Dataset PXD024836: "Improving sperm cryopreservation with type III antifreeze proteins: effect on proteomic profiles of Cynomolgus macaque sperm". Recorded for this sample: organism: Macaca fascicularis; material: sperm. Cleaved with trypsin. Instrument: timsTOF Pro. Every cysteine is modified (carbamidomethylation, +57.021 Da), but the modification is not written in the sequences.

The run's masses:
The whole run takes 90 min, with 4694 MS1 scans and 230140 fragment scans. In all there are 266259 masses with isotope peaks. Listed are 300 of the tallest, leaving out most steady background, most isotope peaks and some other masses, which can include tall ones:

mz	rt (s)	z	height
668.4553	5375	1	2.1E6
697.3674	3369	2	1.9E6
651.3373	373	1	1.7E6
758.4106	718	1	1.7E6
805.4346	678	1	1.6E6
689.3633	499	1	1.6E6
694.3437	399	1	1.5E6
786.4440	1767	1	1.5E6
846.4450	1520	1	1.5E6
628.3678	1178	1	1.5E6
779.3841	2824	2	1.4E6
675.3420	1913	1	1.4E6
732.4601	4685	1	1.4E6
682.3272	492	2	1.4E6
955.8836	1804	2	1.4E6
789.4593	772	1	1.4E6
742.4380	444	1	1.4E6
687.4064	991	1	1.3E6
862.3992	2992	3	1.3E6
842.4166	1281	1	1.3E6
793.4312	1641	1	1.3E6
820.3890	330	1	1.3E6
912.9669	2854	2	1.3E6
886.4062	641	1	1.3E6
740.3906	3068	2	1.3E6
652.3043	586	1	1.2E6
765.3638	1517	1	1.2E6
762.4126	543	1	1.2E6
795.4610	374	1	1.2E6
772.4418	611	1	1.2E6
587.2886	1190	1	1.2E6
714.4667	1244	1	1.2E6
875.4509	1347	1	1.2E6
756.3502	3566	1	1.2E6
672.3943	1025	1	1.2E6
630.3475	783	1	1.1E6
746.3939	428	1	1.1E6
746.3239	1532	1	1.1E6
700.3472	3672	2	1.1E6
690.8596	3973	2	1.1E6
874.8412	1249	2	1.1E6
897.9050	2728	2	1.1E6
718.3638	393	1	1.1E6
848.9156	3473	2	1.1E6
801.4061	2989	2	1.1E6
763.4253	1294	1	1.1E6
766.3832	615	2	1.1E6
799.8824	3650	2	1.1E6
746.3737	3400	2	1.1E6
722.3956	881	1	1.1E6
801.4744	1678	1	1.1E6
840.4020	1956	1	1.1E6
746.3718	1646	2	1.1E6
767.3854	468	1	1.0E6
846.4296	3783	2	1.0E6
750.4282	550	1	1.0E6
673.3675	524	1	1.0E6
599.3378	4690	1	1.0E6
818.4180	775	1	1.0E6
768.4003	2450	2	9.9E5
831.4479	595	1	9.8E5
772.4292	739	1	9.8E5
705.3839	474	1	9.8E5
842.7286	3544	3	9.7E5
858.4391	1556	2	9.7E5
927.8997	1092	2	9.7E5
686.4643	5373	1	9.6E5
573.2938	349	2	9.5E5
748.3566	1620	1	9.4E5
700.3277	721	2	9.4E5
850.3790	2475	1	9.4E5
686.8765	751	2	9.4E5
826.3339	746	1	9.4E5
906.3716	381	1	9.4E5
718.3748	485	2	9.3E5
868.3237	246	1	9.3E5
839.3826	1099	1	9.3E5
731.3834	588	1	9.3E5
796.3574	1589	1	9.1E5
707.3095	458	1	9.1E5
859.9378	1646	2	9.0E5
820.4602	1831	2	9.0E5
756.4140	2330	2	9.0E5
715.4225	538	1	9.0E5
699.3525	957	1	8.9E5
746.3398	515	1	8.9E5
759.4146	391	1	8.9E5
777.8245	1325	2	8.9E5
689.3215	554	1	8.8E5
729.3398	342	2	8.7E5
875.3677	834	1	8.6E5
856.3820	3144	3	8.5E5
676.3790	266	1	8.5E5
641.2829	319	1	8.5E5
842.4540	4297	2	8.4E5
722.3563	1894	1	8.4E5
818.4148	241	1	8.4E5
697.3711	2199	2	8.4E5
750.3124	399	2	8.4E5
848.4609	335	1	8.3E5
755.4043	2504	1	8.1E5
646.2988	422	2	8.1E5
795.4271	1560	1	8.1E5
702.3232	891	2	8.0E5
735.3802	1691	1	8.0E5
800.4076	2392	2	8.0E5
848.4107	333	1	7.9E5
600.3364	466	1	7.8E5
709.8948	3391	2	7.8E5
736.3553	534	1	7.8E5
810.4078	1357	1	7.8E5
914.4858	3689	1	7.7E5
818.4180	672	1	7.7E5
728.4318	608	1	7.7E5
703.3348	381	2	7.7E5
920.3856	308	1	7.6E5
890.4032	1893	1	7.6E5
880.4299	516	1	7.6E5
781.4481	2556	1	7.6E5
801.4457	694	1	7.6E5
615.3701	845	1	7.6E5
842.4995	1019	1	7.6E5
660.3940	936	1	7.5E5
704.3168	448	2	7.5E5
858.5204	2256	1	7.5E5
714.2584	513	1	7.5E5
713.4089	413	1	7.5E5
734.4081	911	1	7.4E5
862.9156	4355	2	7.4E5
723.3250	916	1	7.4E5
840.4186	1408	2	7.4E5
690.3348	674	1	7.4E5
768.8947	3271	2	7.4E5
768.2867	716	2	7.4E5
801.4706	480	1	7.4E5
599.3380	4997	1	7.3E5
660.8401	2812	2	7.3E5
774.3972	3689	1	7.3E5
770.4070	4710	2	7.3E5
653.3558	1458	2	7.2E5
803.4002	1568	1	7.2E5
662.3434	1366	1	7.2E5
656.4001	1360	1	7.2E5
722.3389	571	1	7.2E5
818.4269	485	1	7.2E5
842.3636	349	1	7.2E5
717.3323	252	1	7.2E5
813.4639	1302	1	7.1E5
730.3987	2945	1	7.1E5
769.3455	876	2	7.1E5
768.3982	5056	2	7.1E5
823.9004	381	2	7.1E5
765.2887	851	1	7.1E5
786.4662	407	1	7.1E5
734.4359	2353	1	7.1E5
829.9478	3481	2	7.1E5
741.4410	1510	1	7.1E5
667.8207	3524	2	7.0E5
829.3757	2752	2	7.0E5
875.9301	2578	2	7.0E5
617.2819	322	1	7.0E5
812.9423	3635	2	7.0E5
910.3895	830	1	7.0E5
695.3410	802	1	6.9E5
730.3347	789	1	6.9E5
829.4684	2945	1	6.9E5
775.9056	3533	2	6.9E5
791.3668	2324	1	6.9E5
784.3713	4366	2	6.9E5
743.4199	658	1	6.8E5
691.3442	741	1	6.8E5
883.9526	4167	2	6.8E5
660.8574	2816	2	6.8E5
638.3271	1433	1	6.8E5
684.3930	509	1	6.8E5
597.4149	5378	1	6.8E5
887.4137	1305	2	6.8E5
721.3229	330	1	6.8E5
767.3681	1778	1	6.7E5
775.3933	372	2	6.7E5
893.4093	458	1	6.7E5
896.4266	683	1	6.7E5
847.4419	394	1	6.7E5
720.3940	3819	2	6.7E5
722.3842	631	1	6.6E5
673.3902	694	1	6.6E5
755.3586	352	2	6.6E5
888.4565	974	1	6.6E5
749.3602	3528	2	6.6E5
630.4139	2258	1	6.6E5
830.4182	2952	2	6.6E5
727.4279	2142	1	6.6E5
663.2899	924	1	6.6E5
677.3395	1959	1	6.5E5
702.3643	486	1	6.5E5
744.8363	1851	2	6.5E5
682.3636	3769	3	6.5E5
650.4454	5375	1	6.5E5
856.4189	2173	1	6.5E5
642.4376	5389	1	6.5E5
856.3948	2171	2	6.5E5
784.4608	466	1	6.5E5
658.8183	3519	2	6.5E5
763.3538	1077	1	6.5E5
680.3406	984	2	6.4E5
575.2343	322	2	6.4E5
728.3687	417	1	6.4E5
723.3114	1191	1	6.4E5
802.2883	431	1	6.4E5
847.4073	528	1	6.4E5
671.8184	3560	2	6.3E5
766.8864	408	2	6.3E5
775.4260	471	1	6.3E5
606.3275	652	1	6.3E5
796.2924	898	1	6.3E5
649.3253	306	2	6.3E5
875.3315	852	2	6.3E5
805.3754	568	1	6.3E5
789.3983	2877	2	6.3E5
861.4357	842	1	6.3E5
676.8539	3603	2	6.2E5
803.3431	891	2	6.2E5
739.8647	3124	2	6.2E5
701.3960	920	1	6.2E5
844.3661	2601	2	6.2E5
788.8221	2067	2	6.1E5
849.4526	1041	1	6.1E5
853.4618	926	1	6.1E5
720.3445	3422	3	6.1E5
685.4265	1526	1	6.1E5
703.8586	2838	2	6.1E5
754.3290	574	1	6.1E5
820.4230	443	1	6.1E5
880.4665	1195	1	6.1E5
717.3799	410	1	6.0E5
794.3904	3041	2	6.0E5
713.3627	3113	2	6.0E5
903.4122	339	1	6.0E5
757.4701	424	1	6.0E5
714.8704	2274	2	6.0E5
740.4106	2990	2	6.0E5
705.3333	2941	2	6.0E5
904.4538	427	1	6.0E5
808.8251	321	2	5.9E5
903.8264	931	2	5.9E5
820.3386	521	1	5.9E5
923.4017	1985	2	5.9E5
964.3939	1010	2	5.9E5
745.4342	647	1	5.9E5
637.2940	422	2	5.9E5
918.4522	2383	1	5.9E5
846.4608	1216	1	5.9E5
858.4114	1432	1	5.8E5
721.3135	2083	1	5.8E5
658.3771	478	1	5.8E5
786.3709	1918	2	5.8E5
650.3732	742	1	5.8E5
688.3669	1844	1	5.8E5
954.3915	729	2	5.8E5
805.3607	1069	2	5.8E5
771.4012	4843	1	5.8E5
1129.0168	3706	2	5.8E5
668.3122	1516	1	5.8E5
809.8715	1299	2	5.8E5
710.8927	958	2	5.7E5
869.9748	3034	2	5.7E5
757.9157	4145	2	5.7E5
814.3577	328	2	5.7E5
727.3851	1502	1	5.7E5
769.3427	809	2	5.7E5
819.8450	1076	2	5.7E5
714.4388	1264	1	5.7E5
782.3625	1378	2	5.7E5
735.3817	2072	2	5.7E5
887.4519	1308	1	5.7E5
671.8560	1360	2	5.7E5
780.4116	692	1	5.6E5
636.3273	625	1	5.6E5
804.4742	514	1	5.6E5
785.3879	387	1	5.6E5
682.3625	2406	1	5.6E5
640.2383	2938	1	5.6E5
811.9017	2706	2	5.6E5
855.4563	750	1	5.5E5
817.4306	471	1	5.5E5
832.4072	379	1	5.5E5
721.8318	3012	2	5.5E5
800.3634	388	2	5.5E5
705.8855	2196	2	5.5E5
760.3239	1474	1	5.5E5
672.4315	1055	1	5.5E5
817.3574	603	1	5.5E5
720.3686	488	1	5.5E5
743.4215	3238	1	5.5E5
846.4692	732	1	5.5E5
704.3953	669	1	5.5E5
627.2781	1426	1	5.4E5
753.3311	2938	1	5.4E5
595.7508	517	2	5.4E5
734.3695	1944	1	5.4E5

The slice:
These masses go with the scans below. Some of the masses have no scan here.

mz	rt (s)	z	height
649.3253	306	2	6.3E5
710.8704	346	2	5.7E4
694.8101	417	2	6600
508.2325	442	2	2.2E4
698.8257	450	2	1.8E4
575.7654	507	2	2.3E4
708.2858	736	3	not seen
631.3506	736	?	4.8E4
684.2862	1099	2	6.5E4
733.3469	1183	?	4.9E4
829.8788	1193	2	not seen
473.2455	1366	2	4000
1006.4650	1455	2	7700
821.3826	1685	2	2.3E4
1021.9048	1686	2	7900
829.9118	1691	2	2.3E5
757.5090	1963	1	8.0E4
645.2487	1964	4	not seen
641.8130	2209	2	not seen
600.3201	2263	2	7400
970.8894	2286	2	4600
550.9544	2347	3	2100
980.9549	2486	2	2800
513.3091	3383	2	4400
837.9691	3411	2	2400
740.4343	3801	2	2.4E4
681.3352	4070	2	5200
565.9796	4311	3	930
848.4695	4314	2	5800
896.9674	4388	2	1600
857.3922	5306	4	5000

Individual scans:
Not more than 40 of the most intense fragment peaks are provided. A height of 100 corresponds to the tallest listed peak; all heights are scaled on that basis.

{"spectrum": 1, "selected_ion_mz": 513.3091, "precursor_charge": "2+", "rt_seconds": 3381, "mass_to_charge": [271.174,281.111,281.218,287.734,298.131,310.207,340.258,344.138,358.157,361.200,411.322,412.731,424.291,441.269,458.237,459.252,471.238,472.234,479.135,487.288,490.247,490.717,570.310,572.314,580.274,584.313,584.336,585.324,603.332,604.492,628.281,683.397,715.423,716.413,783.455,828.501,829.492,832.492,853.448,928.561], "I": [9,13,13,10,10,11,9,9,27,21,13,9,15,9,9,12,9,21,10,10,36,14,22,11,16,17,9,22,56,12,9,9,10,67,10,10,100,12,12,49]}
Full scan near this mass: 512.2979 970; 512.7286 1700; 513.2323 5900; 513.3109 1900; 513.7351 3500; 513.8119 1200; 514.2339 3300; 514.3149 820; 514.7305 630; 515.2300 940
Peak annotations:
* 361.200 = y3 +DVK
* 490.247 = y4 +E
* 603.332 = y5 +L
* 716.413 = y6 +L
* 829.492 = y7 +L
* 928.561 = y8 +V
* 310.207 = b3 +PVL
* 472.234 = y4-H2O
* 585.324 = y5-H2O
* 340.258 = int LLL
* 358.157 = int LED
* 471.238 = int LLED
What it could be: {"PVLLLEDVK": "99%"}

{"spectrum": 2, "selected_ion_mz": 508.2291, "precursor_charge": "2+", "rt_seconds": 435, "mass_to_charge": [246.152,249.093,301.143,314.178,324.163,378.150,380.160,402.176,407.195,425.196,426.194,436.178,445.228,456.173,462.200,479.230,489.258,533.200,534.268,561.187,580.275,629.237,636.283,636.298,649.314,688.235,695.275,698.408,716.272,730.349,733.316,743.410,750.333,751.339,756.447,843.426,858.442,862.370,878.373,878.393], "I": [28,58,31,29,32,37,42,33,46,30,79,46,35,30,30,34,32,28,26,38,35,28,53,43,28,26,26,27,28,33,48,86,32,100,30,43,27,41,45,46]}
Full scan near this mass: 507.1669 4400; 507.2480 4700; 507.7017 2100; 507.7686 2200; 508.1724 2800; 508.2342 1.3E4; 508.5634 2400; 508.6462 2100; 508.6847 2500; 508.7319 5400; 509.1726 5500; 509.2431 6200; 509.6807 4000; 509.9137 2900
Peak annotations:
* 436.178 = y3 +CEK
* 636.298 = y5 +VT
* 750.333 = y6 +N
* 878.393 = y7 +Q
* 380.160 = b3 +HQN
* 479.230 = b4 +V
* 580.275 = b5 +T
* 733.316 = y6-NH3
* 249.093 = b2-NH3
* 462.200 = b4-NH3
What it could be: {"HQNVTCEK": "99%"}

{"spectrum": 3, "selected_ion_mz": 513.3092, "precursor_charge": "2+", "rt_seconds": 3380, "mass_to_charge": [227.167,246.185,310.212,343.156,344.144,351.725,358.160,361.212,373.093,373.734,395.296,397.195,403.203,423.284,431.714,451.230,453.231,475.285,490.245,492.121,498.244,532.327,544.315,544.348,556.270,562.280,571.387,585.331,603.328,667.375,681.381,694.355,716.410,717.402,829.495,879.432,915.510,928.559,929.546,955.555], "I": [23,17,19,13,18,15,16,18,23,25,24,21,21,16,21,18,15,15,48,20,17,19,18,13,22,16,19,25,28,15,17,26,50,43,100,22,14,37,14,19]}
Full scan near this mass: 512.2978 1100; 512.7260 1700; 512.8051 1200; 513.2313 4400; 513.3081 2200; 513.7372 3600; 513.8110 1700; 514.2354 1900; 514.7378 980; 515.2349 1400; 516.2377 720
The same precursor as scan 1 and at about the same time. The peaks in common include scan 1's b3, y4, y5, y6, y7 and y8.
Peak annotations:
* 490.245 = y4
* 603.328 = y5 +L
* 716.410 = y6 +L
* 829.495 = y7 +L
* 928.559 = y8 +V
* 310.212 = b3 +PVL
* 423.284 = b4 +L
* 395.296 = a4
* 344.144 = int EDV
* 358.160 = int LED
What it could be: {"PVLLLEDVK": "99%"}

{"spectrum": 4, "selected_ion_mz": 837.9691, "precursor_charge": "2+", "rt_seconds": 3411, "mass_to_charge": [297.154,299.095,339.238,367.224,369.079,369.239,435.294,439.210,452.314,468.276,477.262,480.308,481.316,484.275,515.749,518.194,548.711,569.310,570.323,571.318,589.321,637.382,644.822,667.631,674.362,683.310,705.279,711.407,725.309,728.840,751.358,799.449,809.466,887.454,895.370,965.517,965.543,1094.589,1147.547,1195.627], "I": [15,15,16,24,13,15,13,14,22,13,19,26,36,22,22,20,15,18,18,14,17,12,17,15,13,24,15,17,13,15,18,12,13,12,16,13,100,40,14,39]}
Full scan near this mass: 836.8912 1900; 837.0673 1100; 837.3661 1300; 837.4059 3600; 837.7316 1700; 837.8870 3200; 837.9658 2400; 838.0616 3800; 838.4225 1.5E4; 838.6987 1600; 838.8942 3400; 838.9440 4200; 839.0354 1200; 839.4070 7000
Peak annotations:
* 570.323 = y5
* 965.543 = y9
* 1094.589 = y10 +E
* 1195.627 = y11 +T
* 711.407 = y13²⁺ +LI
* 809.466 = y15²⁺ +PV
* 480.308 = b5
* 589.321 = y11-H2O²⁺
What it could be: {"GPVLITEPALNPLANR": "90%"}

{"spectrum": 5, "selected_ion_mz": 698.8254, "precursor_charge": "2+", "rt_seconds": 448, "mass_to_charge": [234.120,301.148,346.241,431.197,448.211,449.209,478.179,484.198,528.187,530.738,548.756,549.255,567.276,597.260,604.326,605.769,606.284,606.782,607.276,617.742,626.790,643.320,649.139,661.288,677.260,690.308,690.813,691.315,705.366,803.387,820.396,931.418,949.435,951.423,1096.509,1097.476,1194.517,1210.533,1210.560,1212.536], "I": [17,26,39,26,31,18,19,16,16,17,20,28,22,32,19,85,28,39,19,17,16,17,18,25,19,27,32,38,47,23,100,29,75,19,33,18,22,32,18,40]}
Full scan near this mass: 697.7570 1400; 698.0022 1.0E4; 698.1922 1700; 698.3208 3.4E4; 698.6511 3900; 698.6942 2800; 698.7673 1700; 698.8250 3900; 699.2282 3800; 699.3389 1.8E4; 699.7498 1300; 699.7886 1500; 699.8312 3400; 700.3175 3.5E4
Peak annotations:
* 346.241 = y3 +AKK
* 604.326 = y5 +EE
* 705.366 = y6 +T
* 820.396 = y7 +D
* 949.435 = y8 +E
* 1096.509 = y9 +F
* 548.756 = y9²⁺
* 1210.560 = y10 +N
* 605.769 = y10²⁺
* 301.148 = b3 +SVN
* 448.211 = b4 +F
* 931.418 = y8-H2O
* 597.260 = y10-NH3²⁺
* 690.308 = parent-NH3²⁺
* 690.813 = parent-NH3²⁺ M+1
* 691.315 = parent-NH3²⁺ M+2
What it could be: {"SVNFEDTEEAKK": "99%"}

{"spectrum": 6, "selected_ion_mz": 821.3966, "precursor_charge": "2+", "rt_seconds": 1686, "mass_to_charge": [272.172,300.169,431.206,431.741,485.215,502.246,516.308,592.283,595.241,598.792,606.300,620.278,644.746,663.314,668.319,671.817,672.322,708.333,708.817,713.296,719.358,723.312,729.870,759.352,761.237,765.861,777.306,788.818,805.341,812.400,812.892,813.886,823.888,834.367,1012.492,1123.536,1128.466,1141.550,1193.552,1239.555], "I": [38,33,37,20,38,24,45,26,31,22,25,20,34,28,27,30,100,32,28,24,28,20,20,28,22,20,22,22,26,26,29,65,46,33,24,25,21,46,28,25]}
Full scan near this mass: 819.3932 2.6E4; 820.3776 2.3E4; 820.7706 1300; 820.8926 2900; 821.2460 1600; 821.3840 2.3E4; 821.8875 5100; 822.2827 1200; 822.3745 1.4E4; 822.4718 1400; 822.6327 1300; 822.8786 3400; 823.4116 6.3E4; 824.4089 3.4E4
Peak annotations:
* 516.308 = y4
* 1012.492 = y8
* 606.300 = y10²⁺ +AQ
* 671.817 = y11²⁺ +M
* 300.169 = b2 +WL
* 431.206 = b3 +M
* 502.246 = b4 +A
* 1239.555 = b10
* 1123.536 = y9-NH3
* 663.314 = y11-NH3²⁺
* 719.358 = y12-H2O²⁺
* 272.172 = a2
* 812.400 = parent-H2O²⁺
* 812.892 = parent-NH3²⁺
What it could be: {"WLMAQQQQ(-nh3)ELQQK": "10%", "WLMAQQQ(-nh3)QELQQK": "10%", "WLMAQQ(-nh3)QQELQQK": "10%", "another sequence or form": "70%"}

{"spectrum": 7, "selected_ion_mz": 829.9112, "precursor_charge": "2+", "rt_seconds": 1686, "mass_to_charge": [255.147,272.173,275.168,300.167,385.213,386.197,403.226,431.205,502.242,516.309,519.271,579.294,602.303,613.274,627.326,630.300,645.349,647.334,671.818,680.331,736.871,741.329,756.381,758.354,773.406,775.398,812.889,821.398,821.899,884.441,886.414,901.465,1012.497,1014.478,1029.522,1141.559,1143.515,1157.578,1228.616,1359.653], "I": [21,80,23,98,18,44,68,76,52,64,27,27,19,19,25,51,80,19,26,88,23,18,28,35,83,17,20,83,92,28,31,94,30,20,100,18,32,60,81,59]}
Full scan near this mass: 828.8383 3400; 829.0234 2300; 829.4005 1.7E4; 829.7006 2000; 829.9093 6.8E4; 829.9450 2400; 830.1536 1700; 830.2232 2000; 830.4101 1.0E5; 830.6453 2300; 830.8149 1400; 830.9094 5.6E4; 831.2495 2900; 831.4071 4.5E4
Peak annotations:
* 275.168 = y2 +QK
* 403.226 = y3 +Q
* 516.309 = y4 +L
* 645.349 = y5 +E
* 773.406 = y6 +Q
* 901.465 = y7 +Q
* 1029.522 = y8 +Q
* 1157.578 = y9 +Q
* 579.294 = y9²⁺
* 1228.616 = y10 +A
* 1359.653 = y11 +M
* 680.331 = y11²⁺
* 736.871 = y12²⁺ +L
* 300.167 = b2 +WL
* 431.205 = b3 +M
* 502.242 = b4 +A
* 630.300 = b5 +Q
* 758.354 = b6 +Q
* 886.414 = b7 +Q
* 1014.478 = b8 +Q
* 1143.515 = b9 +E
* 385.213 = y3-H2O
* 386.197 = y3-NH3
* 756.381 = y6-NH3
* 884.441 = y7-NH3
* 1012.497 = y8-NH3
* 671.818 = y11-NH3²⁺
* 613.274 = b5-NH3
* 741.329 = b6-NH3
* 272.173 = a2
* 602.303 = a5
* 821.398 = parent-NH3²⁺
* 821.899 = parent-NH3²⁺ M+1
What it could be: {"WLMAQQQQELQQK": "99%"}

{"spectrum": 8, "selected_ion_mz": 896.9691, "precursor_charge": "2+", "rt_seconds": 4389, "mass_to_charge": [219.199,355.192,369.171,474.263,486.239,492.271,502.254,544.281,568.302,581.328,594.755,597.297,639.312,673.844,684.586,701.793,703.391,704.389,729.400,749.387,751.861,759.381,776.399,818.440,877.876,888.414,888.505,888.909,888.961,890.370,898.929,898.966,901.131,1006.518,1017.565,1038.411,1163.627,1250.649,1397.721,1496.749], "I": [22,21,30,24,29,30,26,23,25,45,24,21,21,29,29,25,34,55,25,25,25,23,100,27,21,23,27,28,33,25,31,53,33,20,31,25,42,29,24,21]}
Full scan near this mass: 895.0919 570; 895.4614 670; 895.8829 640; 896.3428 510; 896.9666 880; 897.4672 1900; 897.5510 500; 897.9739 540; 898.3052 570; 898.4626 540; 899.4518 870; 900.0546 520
Peak annotations:
* 703.391 = y7
* 1163.627 = y11
* 1250.649 = y12 +S
* 1397.721 = y13 +F
* 776.399 = y15²⁺ +GP
* 759.381 = b7-H2O
* 888.414 = b8-H2O
What it could be: {"LQGPFSFELAAESIGVK": "90%"}

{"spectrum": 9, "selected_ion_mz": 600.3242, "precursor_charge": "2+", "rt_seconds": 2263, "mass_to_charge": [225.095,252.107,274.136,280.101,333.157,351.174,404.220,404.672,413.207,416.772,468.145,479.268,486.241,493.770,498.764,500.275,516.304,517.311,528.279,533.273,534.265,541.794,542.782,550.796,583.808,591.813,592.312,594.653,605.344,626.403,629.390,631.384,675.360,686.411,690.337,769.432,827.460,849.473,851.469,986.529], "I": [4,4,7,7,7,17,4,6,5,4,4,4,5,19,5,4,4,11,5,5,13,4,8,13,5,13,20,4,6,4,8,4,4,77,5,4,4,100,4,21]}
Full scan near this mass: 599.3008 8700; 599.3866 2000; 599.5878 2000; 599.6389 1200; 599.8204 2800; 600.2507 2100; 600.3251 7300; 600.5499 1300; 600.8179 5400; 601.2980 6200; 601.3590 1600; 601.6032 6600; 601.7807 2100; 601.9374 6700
Peak annotations:
* 516.304 = y4
* 629.390 = y5 +L
* 686.411 = y6 +G
* 849.473 = y7 +Y
* 986.529 = y8 +H
* 493.770 = y8²⁺
* 351.174 = b3 +VNH
* 591.813 = parent-NH3²⁺
* 252.107 = int NH
What it could be: {"VNHYGLLIDR": "99%"}

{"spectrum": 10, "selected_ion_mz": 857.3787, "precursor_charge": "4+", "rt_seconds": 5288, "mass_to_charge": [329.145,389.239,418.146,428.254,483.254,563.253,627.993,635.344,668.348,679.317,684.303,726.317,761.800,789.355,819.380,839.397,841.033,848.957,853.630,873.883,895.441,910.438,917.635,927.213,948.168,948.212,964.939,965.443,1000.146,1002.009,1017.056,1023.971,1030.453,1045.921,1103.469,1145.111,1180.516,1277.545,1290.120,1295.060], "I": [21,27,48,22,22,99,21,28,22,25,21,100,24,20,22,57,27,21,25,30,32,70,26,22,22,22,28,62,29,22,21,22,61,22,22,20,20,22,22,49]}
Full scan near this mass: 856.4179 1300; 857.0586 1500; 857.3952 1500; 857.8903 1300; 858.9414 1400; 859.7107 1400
Peak annotations: nothing assigned
What it could be: unidentified

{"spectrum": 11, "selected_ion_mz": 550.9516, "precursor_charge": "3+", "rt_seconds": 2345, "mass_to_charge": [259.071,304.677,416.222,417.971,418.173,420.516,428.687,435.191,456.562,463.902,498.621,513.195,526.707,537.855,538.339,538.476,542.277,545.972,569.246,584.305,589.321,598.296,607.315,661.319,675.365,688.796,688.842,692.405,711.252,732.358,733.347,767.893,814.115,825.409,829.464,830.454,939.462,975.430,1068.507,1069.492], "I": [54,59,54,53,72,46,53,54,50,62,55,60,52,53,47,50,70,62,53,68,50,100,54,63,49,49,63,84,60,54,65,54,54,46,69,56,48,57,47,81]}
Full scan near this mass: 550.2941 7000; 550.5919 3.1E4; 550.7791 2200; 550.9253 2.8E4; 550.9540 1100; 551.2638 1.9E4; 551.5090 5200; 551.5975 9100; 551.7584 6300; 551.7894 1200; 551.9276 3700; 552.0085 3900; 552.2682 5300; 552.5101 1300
Peak annotations:
* 598.296 = y5
* 825.409 = y7 +NL
* 939.462 = y8 +N
* 1068.507 = y9 +E
What it could be: {"WGIIIENNLQEGHK": "90%"}

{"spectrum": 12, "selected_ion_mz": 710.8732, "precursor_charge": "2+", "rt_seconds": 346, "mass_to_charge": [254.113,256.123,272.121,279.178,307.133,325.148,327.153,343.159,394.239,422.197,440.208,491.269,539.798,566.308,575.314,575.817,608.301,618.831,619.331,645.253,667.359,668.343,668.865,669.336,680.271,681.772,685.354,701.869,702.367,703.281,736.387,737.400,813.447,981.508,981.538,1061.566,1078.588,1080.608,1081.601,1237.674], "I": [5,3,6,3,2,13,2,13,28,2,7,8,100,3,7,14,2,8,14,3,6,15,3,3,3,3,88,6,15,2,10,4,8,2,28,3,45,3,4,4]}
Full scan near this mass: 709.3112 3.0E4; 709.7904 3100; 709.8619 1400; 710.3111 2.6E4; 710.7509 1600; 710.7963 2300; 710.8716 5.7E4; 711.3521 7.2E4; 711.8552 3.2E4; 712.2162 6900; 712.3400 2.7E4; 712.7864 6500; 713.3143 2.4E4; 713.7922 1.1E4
Peak annotations:
* 685.354 = y6
* 813.447 = y7 +K
* 981.538 = y9 +PA
* 491.269 = y9²⁺
* 1078.588 = y10 +P
* 539.798 = y10²⁺
* 575.314 = y11²⁺ +A
* 618.831 = y12²⁺ +S
* 667.359 = y13²⁺ +P
* 272.121 = b3 +SPS
* 343.159 = b4 +A
* 440.208 = b5 +P
* 608.301 = b7 +PA
* 736.387 = b8 +K
* 1061.566 = y10-NH3
* 566.308 = y11-H2O²⁺
* 254.113 = b3-H2O
* 325.148 = b4-H2O
* 422.197 = b5-H2O
* 701.869 = parent-H2O²⁺
* 702.367 = parent-NH3²⁺
* 394.239 = int PPAK
What it could be: {"SPSAPPAKPPSTQR": "99%"}

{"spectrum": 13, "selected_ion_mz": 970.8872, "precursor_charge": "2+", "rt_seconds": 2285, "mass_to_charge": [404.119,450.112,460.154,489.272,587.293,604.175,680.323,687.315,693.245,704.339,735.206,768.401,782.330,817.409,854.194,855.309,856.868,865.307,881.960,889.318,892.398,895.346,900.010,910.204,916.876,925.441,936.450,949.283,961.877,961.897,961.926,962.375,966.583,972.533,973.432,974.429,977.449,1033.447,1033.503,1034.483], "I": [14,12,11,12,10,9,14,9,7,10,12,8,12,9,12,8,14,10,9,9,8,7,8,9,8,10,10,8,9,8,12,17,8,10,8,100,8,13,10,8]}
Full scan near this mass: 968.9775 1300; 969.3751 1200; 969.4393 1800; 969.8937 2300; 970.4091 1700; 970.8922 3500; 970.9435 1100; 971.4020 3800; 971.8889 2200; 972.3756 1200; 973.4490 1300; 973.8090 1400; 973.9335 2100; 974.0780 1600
Peak annotations:
* 704.339 = y6
* 404.119 = b3 +CEN
* 687.315 = y6-NH3
* 961.897 = parent-H2O²⁺
* 962.375 = parent-NH3²⁺
What it could be: {"CENMCPSMNLFSHGTR": "55%", "another sequence or form": "45%"}

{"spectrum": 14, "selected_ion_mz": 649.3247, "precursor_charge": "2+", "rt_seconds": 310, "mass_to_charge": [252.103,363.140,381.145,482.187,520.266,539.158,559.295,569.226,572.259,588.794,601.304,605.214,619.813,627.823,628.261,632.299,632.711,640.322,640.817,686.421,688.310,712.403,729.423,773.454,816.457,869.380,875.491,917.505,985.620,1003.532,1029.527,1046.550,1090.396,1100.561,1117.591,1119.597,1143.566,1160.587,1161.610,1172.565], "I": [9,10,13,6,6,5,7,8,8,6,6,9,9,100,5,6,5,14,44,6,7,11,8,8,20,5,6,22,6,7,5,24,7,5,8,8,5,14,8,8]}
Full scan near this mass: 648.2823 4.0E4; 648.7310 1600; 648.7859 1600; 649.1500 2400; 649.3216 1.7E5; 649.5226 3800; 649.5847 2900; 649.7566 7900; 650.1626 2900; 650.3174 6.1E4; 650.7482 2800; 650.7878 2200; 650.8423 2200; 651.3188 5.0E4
Peak annotations:
* 729.423 = y6
* 816.457 = y7 +S
* 917.505 = y8 +T
* 1046.550 = y9 +E
* 1160.587 = y10 +N
* 252.103 = b2 +HN
* 381.145 = b3 +E
* 482.187 = b4 +T
* 569.226 = b5 +S
* 712.403 = y6-NH3
* 1029.527 = y9-NH3
* 1143.566 = y10-NH3
* 363.140 = b3-H2O
* 640.322 = parent-H2O²⁺
* 640.817 = parent-NH3²⁺
What it could be: {"HNETSQK(carb)IAAR": "75%", "another sequence or form": "25%"}

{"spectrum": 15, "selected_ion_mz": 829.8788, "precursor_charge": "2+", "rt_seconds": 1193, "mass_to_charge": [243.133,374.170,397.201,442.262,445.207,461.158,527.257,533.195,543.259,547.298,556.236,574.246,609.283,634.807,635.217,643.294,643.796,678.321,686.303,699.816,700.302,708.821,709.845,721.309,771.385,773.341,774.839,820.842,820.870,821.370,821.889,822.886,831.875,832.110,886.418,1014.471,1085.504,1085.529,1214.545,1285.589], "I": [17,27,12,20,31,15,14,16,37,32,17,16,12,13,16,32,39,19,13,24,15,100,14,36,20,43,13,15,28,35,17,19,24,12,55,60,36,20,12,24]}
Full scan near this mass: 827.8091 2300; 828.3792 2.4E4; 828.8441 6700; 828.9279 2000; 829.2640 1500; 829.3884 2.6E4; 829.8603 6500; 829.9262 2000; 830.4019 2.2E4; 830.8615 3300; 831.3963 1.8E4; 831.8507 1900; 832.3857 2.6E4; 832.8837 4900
Peak annotations:
* 547.298 = y5
* 771.385 = y7 +SH
* 886.418 = y8 +D
* 1014.471 = y9 +Q
* 1085.504 = y10 +A
* 543.259 = y10²⁺
* 1214.545 = y11 +E
* 1285.589 = y12 +A
* 643.294 = y12²⁺
* 708.821 = y13²⁺ +M
* 243.133 = b2 +LE
* 374.170 = b3 +M
* 445.207 = b4 +A
* 574.246 = b5 +E
* 773.341 = b7 +AQ
* 721.309 = b13²⁺
* 699.816 = y13-H2O²⁺
* 700.302 = y13-NH3²⁺
* 556.236 = b5-H2O
* 820.870 = parent-H2O²⁺
* 821.370 = parent-NH3²⁺
* 643.796 = y12²⁺ M+1
What it could be: {"LEMAEAQDSHTEVAK": "99%"}

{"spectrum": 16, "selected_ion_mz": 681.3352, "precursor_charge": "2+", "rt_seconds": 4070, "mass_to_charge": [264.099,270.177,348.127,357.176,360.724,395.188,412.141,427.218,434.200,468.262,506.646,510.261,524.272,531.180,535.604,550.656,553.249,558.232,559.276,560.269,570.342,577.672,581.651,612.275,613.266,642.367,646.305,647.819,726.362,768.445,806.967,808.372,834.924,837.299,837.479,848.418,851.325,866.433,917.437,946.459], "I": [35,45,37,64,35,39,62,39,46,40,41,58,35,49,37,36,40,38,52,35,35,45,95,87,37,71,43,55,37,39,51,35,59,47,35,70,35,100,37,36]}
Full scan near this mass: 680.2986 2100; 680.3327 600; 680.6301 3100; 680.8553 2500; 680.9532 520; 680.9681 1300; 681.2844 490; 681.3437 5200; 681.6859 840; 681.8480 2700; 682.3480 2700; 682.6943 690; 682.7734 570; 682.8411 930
Peak annotations:
* 264.099 = y2 +NM
* 357.176 = b4
* 348.127 = y3-NH3
* 560.269 = y5-NH3
* 917.437 = y9-NH3
* 866.433 = b10-H2O
What it could be: {"DGAIANAATVLTNM": "60%", "another sequence or form": "40%"}

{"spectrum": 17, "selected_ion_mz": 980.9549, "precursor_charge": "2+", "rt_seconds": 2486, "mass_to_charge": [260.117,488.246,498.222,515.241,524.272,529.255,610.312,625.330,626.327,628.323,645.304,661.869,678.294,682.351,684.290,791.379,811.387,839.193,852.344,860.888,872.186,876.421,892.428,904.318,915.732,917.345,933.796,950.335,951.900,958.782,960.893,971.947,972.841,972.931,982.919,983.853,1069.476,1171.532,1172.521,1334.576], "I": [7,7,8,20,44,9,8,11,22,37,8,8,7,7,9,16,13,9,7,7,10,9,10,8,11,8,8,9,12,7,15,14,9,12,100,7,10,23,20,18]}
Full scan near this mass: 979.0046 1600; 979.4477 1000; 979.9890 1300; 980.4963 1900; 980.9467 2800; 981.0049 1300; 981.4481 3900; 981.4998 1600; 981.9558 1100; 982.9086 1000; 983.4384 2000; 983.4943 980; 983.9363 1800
Peak annotations:
* 524.272 = y4
* 625.330 = y5 +T
* 811.387 = y7 +DA
* 1069.476 = y9 +EE
* 529.255 = b6
* 628.323 = b7 +V
* 791.379 = b8 +Y
* 892.428 = b9 +T
* 610.312 = b7-H2O
* 971.947 = parent-H2O²⁺
What it could be: {"GAISAEVYTEEDATSYVR": "90%"}

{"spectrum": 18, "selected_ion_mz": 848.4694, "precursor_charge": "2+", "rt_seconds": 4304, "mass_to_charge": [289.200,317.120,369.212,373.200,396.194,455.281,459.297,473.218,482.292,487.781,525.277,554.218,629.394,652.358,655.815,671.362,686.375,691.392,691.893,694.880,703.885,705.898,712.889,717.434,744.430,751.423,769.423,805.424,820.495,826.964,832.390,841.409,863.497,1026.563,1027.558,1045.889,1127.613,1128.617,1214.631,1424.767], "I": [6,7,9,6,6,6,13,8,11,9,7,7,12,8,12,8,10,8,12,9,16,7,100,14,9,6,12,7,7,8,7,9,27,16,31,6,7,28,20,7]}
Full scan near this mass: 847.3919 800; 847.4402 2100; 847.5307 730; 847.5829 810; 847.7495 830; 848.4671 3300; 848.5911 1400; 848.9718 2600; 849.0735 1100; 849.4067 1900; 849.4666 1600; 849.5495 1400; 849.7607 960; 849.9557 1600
Peak annotations:
* 459.297 = y3 +K(carb)LR
* 629.394 = y5 +AV
* 863.497 = y7 +FS
* 1026.563 = y8 +Y
* 1127.613 = y9 +T
* 1214.631 = y10 +S
* 1424.767 = y12 +PL
* 712.889 = y12²⁺
* 769.423 = y13²⁺ +L
* 369.212 = b4
* 482.292 = b5 +L
* 703.885 = y12-H2O²⁺
* 652.358 = b7-H2O
What it could be: {"TGLPLSTYFSAVK(carb)LR": "85%", "another sequence or form": "15%"}

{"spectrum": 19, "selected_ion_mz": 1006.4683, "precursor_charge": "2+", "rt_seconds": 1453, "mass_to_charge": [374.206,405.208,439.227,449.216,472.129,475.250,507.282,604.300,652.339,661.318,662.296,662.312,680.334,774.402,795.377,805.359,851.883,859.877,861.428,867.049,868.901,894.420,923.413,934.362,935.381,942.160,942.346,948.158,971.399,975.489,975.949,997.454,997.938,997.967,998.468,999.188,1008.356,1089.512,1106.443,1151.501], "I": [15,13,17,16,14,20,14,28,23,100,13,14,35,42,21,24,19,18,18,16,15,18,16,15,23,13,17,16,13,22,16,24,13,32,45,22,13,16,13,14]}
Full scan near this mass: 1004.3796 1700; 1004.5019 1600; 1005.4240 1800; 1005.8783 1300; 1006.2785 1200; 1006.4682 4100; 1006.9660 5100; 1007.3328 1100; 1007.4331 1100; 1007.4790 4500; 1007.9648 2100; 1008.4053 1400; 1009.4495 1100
Peak annotations:
* 374.206 = y3 +QAR
* 475.250 = y4 +T
* 604.300 = y5 +E
* 661.318 = y6 +G
* 774.402 = y7 +I
* 861.428 = y8 +S
* 1089.512 = y10 +NN
* 405.208 = b3 +LYQ
* 680.334 = b5 +QF
* 923.413 = b7 +NE
* 1151.501 = b9 +NN
* 859.877 = y15-NH3²⁺
* 662.312 = b5-H2O
* 652.339 = a5
* 997.454 = parent-H2O²⁺
What it could be: {"LYQQFNENNSIGETQAR": "99%"}

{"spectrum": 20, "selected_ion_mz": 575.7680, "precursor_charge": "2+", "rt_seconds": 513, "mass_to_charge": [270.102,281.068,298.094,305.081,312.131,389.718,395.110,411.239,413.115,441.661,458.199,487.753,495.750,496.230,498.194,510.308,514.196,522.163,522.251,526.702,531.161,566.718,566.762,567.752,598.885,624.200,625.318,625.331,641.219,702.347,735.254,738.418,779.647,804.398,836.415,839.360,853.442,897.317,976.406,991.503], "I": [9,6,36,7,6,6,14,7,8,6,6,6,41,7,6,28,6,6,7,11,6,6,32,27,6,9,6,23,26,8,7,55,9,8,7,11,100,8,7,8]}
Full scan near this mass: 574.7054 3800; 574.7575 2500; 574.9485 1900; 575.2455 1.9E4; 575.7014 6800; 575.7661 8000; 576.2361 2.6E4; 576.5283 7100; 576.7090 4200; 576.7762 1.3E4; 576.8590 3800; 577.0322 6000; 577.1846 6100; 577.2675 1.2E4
Peak annotations:
* 411.239 = y3 +VHR
* 510.308 = y4 +V
* 625.331 = y5 +D
* 738.418 = y6 +L
* 853.442 = y7 +D
* 495.750 = y8²⁺ +H
* 298.094 = b2 +CH
* 413.115 = b3 +D
* 641.219 = b5 +LD
* 839.360 = b7 +VV
* 976.406 = b8 +H
* 836.415 = y7-NH3
* 395.110 = b3-H2O
* 270.102 = a2
* 566.762 = parent-H2O²⁺
What it could be: {"CHDLDVVHR": "99%"}

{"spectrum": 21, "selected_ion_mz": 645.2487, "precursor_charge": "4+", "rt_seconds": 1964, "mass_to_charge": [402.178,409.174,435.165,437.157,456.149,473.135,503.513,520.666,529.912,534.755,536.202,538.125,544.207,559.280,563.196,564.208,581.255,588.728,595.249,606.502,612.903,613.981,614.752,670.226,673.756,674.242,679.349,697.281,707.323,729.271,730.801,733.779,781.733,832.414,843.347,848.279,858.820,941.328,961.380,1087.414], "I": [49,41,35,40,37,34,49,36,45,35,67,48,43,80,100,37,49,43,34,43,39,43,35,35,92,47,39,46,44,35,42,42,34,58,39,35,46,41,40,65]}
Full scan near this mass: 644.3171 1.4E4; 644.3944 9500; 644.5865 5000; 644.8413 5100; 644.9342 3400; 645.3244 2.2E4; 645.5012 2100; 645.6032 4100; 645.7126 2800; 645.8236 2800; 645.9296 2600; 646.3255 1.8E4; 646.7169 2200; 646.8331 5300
Peak annotations:
* 581.255 = y4
* 843.347 = y6 +FD
* 1087.414 = y8 +ED
* 544.207 = y8²⁺
* 673.756 = y10²⁺ +CV
* 402.178 = b3 +TYH
* 858.820 = y13-NH3²⁺
What it could be: {"TYHCPWCNICVEDFDHHCK": "90%"}

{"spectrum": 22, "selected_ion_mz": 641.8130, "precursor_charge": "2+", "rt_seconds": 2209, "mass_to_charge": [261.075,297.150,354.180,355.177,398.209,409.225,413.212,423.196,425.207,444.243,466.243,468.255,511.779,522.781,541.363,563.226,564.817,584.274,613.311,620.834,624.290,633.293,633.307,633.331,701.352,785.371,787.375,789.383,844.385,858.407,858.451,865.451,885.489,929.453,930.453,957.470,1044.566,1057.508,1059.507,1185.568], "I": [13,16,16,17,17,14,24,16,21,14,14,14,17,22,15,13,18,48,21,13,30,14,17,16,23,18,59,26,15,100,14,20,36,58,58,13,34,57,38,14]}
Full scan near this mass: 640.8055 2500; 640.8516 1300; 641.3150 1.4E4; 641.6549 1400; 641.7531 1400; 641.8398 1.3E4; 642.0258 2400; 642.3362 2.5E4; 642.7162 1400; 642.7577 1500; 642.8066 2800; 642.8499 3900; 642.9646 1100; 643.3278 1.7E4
Peak annotations:
* 409.225 = y3 +PHR
* 466.243 = y4 +G
* 613.311 = y5 +F
* 787.375 = y7 +SS
* 858.407 = y8 +A
* 929.453 = y9 +A
* 1057.508 = y10 +Q
* 1185.568 = y11 +Q
* 354.180 = b3 +PQQ
* 425.207 = b4 +A
* 584.274 = y11-H2O²⁺
* 633.307 = parent-NH3²⁺
* 930.453 = y9 M+1
What it could be: {"PQQAASSFGPHR": "99%"}

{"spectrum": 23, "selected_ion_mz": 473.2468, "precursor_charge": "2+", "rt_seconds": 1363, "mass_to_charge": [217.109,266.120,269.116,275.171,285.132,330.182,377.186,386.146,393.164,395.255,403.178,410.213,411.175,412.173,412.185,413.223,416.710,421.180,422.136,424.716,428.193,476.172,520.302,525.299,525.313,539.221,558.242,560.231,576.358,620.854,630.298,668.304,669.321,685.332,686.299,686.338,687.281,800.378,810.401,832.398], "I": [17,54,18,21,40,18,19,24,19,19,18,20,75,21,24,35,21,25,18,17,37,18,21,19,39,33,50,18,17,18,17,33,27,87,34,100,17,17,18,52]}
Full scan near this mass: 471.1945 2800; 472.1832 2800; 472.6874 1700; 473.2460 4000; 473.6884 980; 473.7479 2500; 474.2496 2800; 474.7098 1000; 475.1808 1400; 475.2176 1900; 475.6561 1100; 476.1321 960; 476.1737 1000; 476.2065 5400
Peak annotations:
* 275.171 = y2 +QK
* 525.313 = y4 +IH
* 416.710 = y6²⁺ +FC
* 403.178 = b3-H2O
What it could be: {"LFCIHQK": "80%", "another sequence or form": "20%"}

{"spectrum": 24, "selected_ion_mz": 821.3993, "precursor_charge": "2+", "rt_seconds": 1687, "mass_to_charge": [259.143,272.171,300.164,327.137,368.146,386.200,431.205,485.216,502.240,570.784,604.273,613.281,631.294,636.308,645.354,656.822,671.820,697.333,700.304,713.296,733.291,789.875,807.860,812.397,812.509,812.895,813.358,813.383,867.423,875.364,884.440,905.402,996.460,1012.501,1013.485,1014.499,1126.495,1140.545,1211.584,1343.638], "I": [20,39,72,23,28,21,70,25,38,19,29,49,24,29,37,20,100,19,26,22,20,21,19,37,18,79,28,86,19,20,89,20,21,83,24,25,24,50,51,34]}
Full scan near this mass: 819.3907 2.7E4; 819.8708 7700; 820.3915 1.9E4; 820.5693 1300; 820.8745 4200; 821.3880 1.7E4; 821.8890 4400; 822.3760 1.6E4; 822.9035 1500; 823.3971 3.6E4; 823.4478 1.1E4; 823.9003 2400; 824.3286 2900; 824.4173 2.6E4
Peak annotations:
* 645.354 = y5
* 884.440 = y7 +QQ(-nh3)
* 1012.501 = y8 +Q
* 1140.545 = y9 +Q
* 570.784 = y9²⁺
* 1211.584 = y10 +A
* 671.820 = y11²⁺ +M
* 300.164 = b2 +WL
* 431.205 = b3 +M
* 502.240 = b4 +A
* 1126.495 = b9
* 386.200 = y3-NH3
* 867.423 = y7-NH3
* 613.281 = b5-NH3
* 272.171 = a2
* 812.397 = parent-H2O²⁺
* 812.895 = parent-NH3²⁺
What it could be: {"WLMAQQQQ(-nh3)ELQQK": "40%", "WLMAQQQ(-nh3)QELQQK": "30%", "another sequence or form": "30%"}

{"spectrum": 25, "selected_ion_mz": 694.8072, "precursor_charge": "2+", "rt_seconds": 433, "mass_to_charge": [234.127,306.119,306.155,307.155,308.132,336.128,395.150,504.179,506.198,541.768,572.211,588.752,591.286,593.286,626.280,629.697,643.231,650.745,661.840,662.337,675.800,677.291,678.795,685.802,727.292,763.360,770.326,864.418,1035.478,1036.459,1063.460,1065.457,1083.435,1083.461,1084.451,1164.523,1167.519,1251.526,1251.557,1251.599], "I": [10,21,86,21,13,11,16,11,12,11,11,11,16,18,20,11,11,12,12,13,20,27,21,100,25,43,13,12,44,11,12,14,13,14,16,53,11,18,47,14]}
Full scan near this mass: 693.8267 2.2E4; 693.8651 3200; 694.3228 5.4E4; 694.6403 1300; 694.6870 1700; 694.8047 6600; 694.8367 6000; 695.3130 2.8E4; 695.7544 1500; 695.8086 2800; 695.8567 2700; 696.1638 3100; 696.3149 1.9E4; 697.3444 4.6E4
Peak annotations:
* 306.155 = y2 +MR
* 591.286 = y5 +GLD
* 763.360 = y7 +TA
* 864.418 = y8 +T
* 1035.478 = y10 +GN
* 1164.523 = y11 +E
* 1251.557 = y12 +S
* 626.280 = y12²⁺
* 727.292 = b7
* 1083.461 = b11
* 336.128 = b3-H2O
* 1065.457 = b11-H2O
* 685.802 = parent-H2O²⁺
What it could be: {"HSEGNTTAGLDMR": "99%"}

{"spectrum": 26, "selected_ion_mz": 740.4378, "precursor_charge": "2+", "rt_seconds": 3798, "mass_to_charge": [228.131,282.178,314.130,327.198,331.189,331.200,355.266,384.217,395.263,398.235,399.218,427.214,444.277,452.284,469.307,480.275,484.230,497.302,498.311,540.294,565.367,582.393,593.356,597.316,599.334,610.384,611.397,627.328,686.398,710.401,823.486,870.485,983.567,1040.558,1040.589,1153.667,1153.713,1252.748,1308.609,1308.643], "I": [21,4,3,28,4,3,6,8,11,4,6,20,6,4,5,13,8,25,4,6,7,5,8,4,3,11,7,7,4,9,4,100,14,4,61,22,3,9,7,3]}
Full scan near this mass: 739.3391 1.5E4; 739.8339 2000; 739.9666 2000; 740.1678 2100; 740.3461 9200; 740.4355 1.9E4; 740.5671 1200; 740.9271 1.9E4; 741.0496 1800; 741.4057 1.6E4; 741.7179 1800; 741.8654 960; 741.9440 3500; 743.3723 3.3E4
Peak annotations:
* 331.189 = y3 +SPK
* 444.277 = y4 +I
* 686.398 = y6 +EI
* 870.485 = y8 +PS
* 983.567 = y9 +I
* 1040.589 = y10 +G
* 1153.667 = y11 +I
* 1252.748 = y12 +V
* 228.131 = b2 +LN
* 327.198 = b3 +V
* 497.302 = b5 +IG
* 610.384 = b6 +I
* 480.275 = b5-NH3
* 593.356 = b6-NH3
* 469.307 = a5
* 582.393 = a6
* 314.130 = int PSE
* 384.217 = int NVIG
* 427.214 = int IPSE
* 540.294 = int PSEII
* 627.328 = int PSEIIS
What it could be: {"LNVIGIPSEIISPK": "99%"}

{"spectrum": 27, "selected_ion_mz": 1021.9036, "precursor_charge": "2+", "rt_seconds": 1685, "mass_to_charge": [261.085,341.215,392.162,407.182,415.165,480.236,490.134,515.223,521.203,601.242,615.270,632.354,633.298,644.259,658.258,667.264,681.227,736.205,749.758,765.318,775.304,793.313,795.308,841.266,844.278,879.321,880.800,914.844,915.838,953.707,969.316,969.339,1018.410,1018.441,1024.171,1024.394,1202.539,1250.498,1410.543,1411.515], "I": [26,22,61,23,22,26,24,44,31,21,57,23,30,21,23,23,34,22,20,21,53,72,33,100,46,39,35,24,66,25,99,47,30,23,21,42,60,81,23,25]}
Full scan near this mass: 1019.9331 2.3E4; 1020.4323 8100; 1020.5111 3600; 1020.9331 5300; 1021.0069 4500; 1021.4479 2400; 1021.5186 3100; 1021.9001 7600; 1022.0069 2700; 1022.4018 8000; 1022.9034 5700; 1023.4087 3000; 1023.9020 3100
Peak annotations:
* 392.162 = y3 +GCR
* 521.203 = y4 +E
* 681.227 = y5 +C
* 841.266 = y6 +C
* 969.339 = y7 +Q
* 1250.498 = y10 +PAL
* 1410.543 = y11 +C
* 879.321 = y14²⁺ +MES
* 914.844 = y15²⁺ +A
* 633.298 = b6
* 793.313 = b7 +C
* 1202.539 = b11
* 615.270 = b6-H2O
* 775.304 = b7-H2O
* 765.318 = a7
What it could be: {"TIAMESCPALQCCEGCR": "90%"}

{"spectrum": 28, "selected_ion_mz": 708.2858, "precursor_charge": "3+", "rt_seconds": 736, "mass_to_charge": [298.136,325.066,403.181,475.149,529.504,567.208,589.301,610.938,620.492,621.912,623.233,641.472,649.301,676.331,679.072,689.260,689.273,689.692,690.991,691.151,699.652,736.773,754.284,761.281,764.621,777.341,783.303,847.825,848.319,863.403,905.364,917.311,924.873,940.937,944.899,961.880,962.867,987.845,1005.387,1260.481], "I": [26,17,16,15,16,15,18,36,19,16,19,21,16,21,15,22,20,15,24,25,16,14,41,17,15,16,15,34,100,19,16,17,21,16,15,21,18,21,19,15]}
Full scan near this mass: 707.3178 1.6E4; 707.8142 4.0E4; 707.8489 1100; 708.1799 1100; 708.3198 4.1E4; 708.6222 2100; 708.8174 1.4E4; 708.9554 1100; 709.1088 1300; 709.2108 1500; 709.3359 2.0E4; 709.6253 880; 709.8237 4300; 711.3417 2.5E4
Peak annotations:
* 689.273 = y11²⁺
* 847.825 = y14²⁺ +STE
* 961.880 = y16²⁺ +DL
* 1005.387 = y17²⁺ +S
* 403.181 = y3-NH3
* 623.233 = y10-NH3²⁺
* 298.136 = b3-H2O
What it could be: {"LSDLSTEDDDSGHCK(carb)MNR": "25%", "another sequence or form": "75%"}

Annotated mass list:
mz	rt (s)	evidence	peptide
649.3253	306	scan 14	HNETSQK(carb)IAAR (uncertain)
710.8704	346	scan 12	SPSAPPAKPPSTQR
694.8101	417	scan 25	HSEGNTTAGLDMR
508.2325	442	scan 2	HQNVTCEK
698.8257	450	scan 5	SVNFEDTEEAKK
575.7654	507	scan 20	CHDLDVVHR
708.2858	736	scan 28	LSDLSTEDDDSGHCK(carb)MNR (only a guess)
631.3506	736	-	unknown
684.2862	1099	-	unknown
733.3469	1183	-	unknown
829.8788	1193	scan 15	LEMAEAQDSHTEVAK
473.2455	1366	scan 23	LFCIHQK (uncertain)
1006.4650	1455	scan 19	LYQQFNENNSIGETQAR
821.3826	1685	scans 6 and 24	WLMAQQQQ(-nh3)ELQQK (only a guess)
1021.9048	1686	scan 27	TIAMESCPALQCCEGCR
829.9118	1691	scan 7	WLMAQQQQELQQK
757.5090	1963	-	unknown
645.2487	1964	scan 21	TYHCPWCNICVEDFDHHCK
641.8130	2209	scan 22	PQQAASSFGPHR
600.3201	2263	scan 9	VNHYGLLIDR
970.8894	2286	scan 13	CENMCPSMNLFSHGTR (uncertain)
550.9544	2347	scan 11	WGIIIENNLQEGHK
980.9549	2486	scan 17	GAISAEVYTEEDATSYVR
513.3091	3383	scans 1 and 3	PVLLLEDVK
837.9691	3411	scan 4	GPVLITEPALNPLANR
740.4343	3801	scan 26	LNVIGIPSEIISPK
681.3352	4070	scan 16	DGAIANAATVLTNM (uncertain)
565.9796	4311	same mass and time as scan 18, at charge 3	TGLPLSTYFSAVK(carb)LR
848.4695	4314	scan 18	TGLPLSTYFSAVK(carb)LR
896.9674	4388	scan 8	LQGPFSFELAAESIGVK
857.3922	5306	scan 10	unknown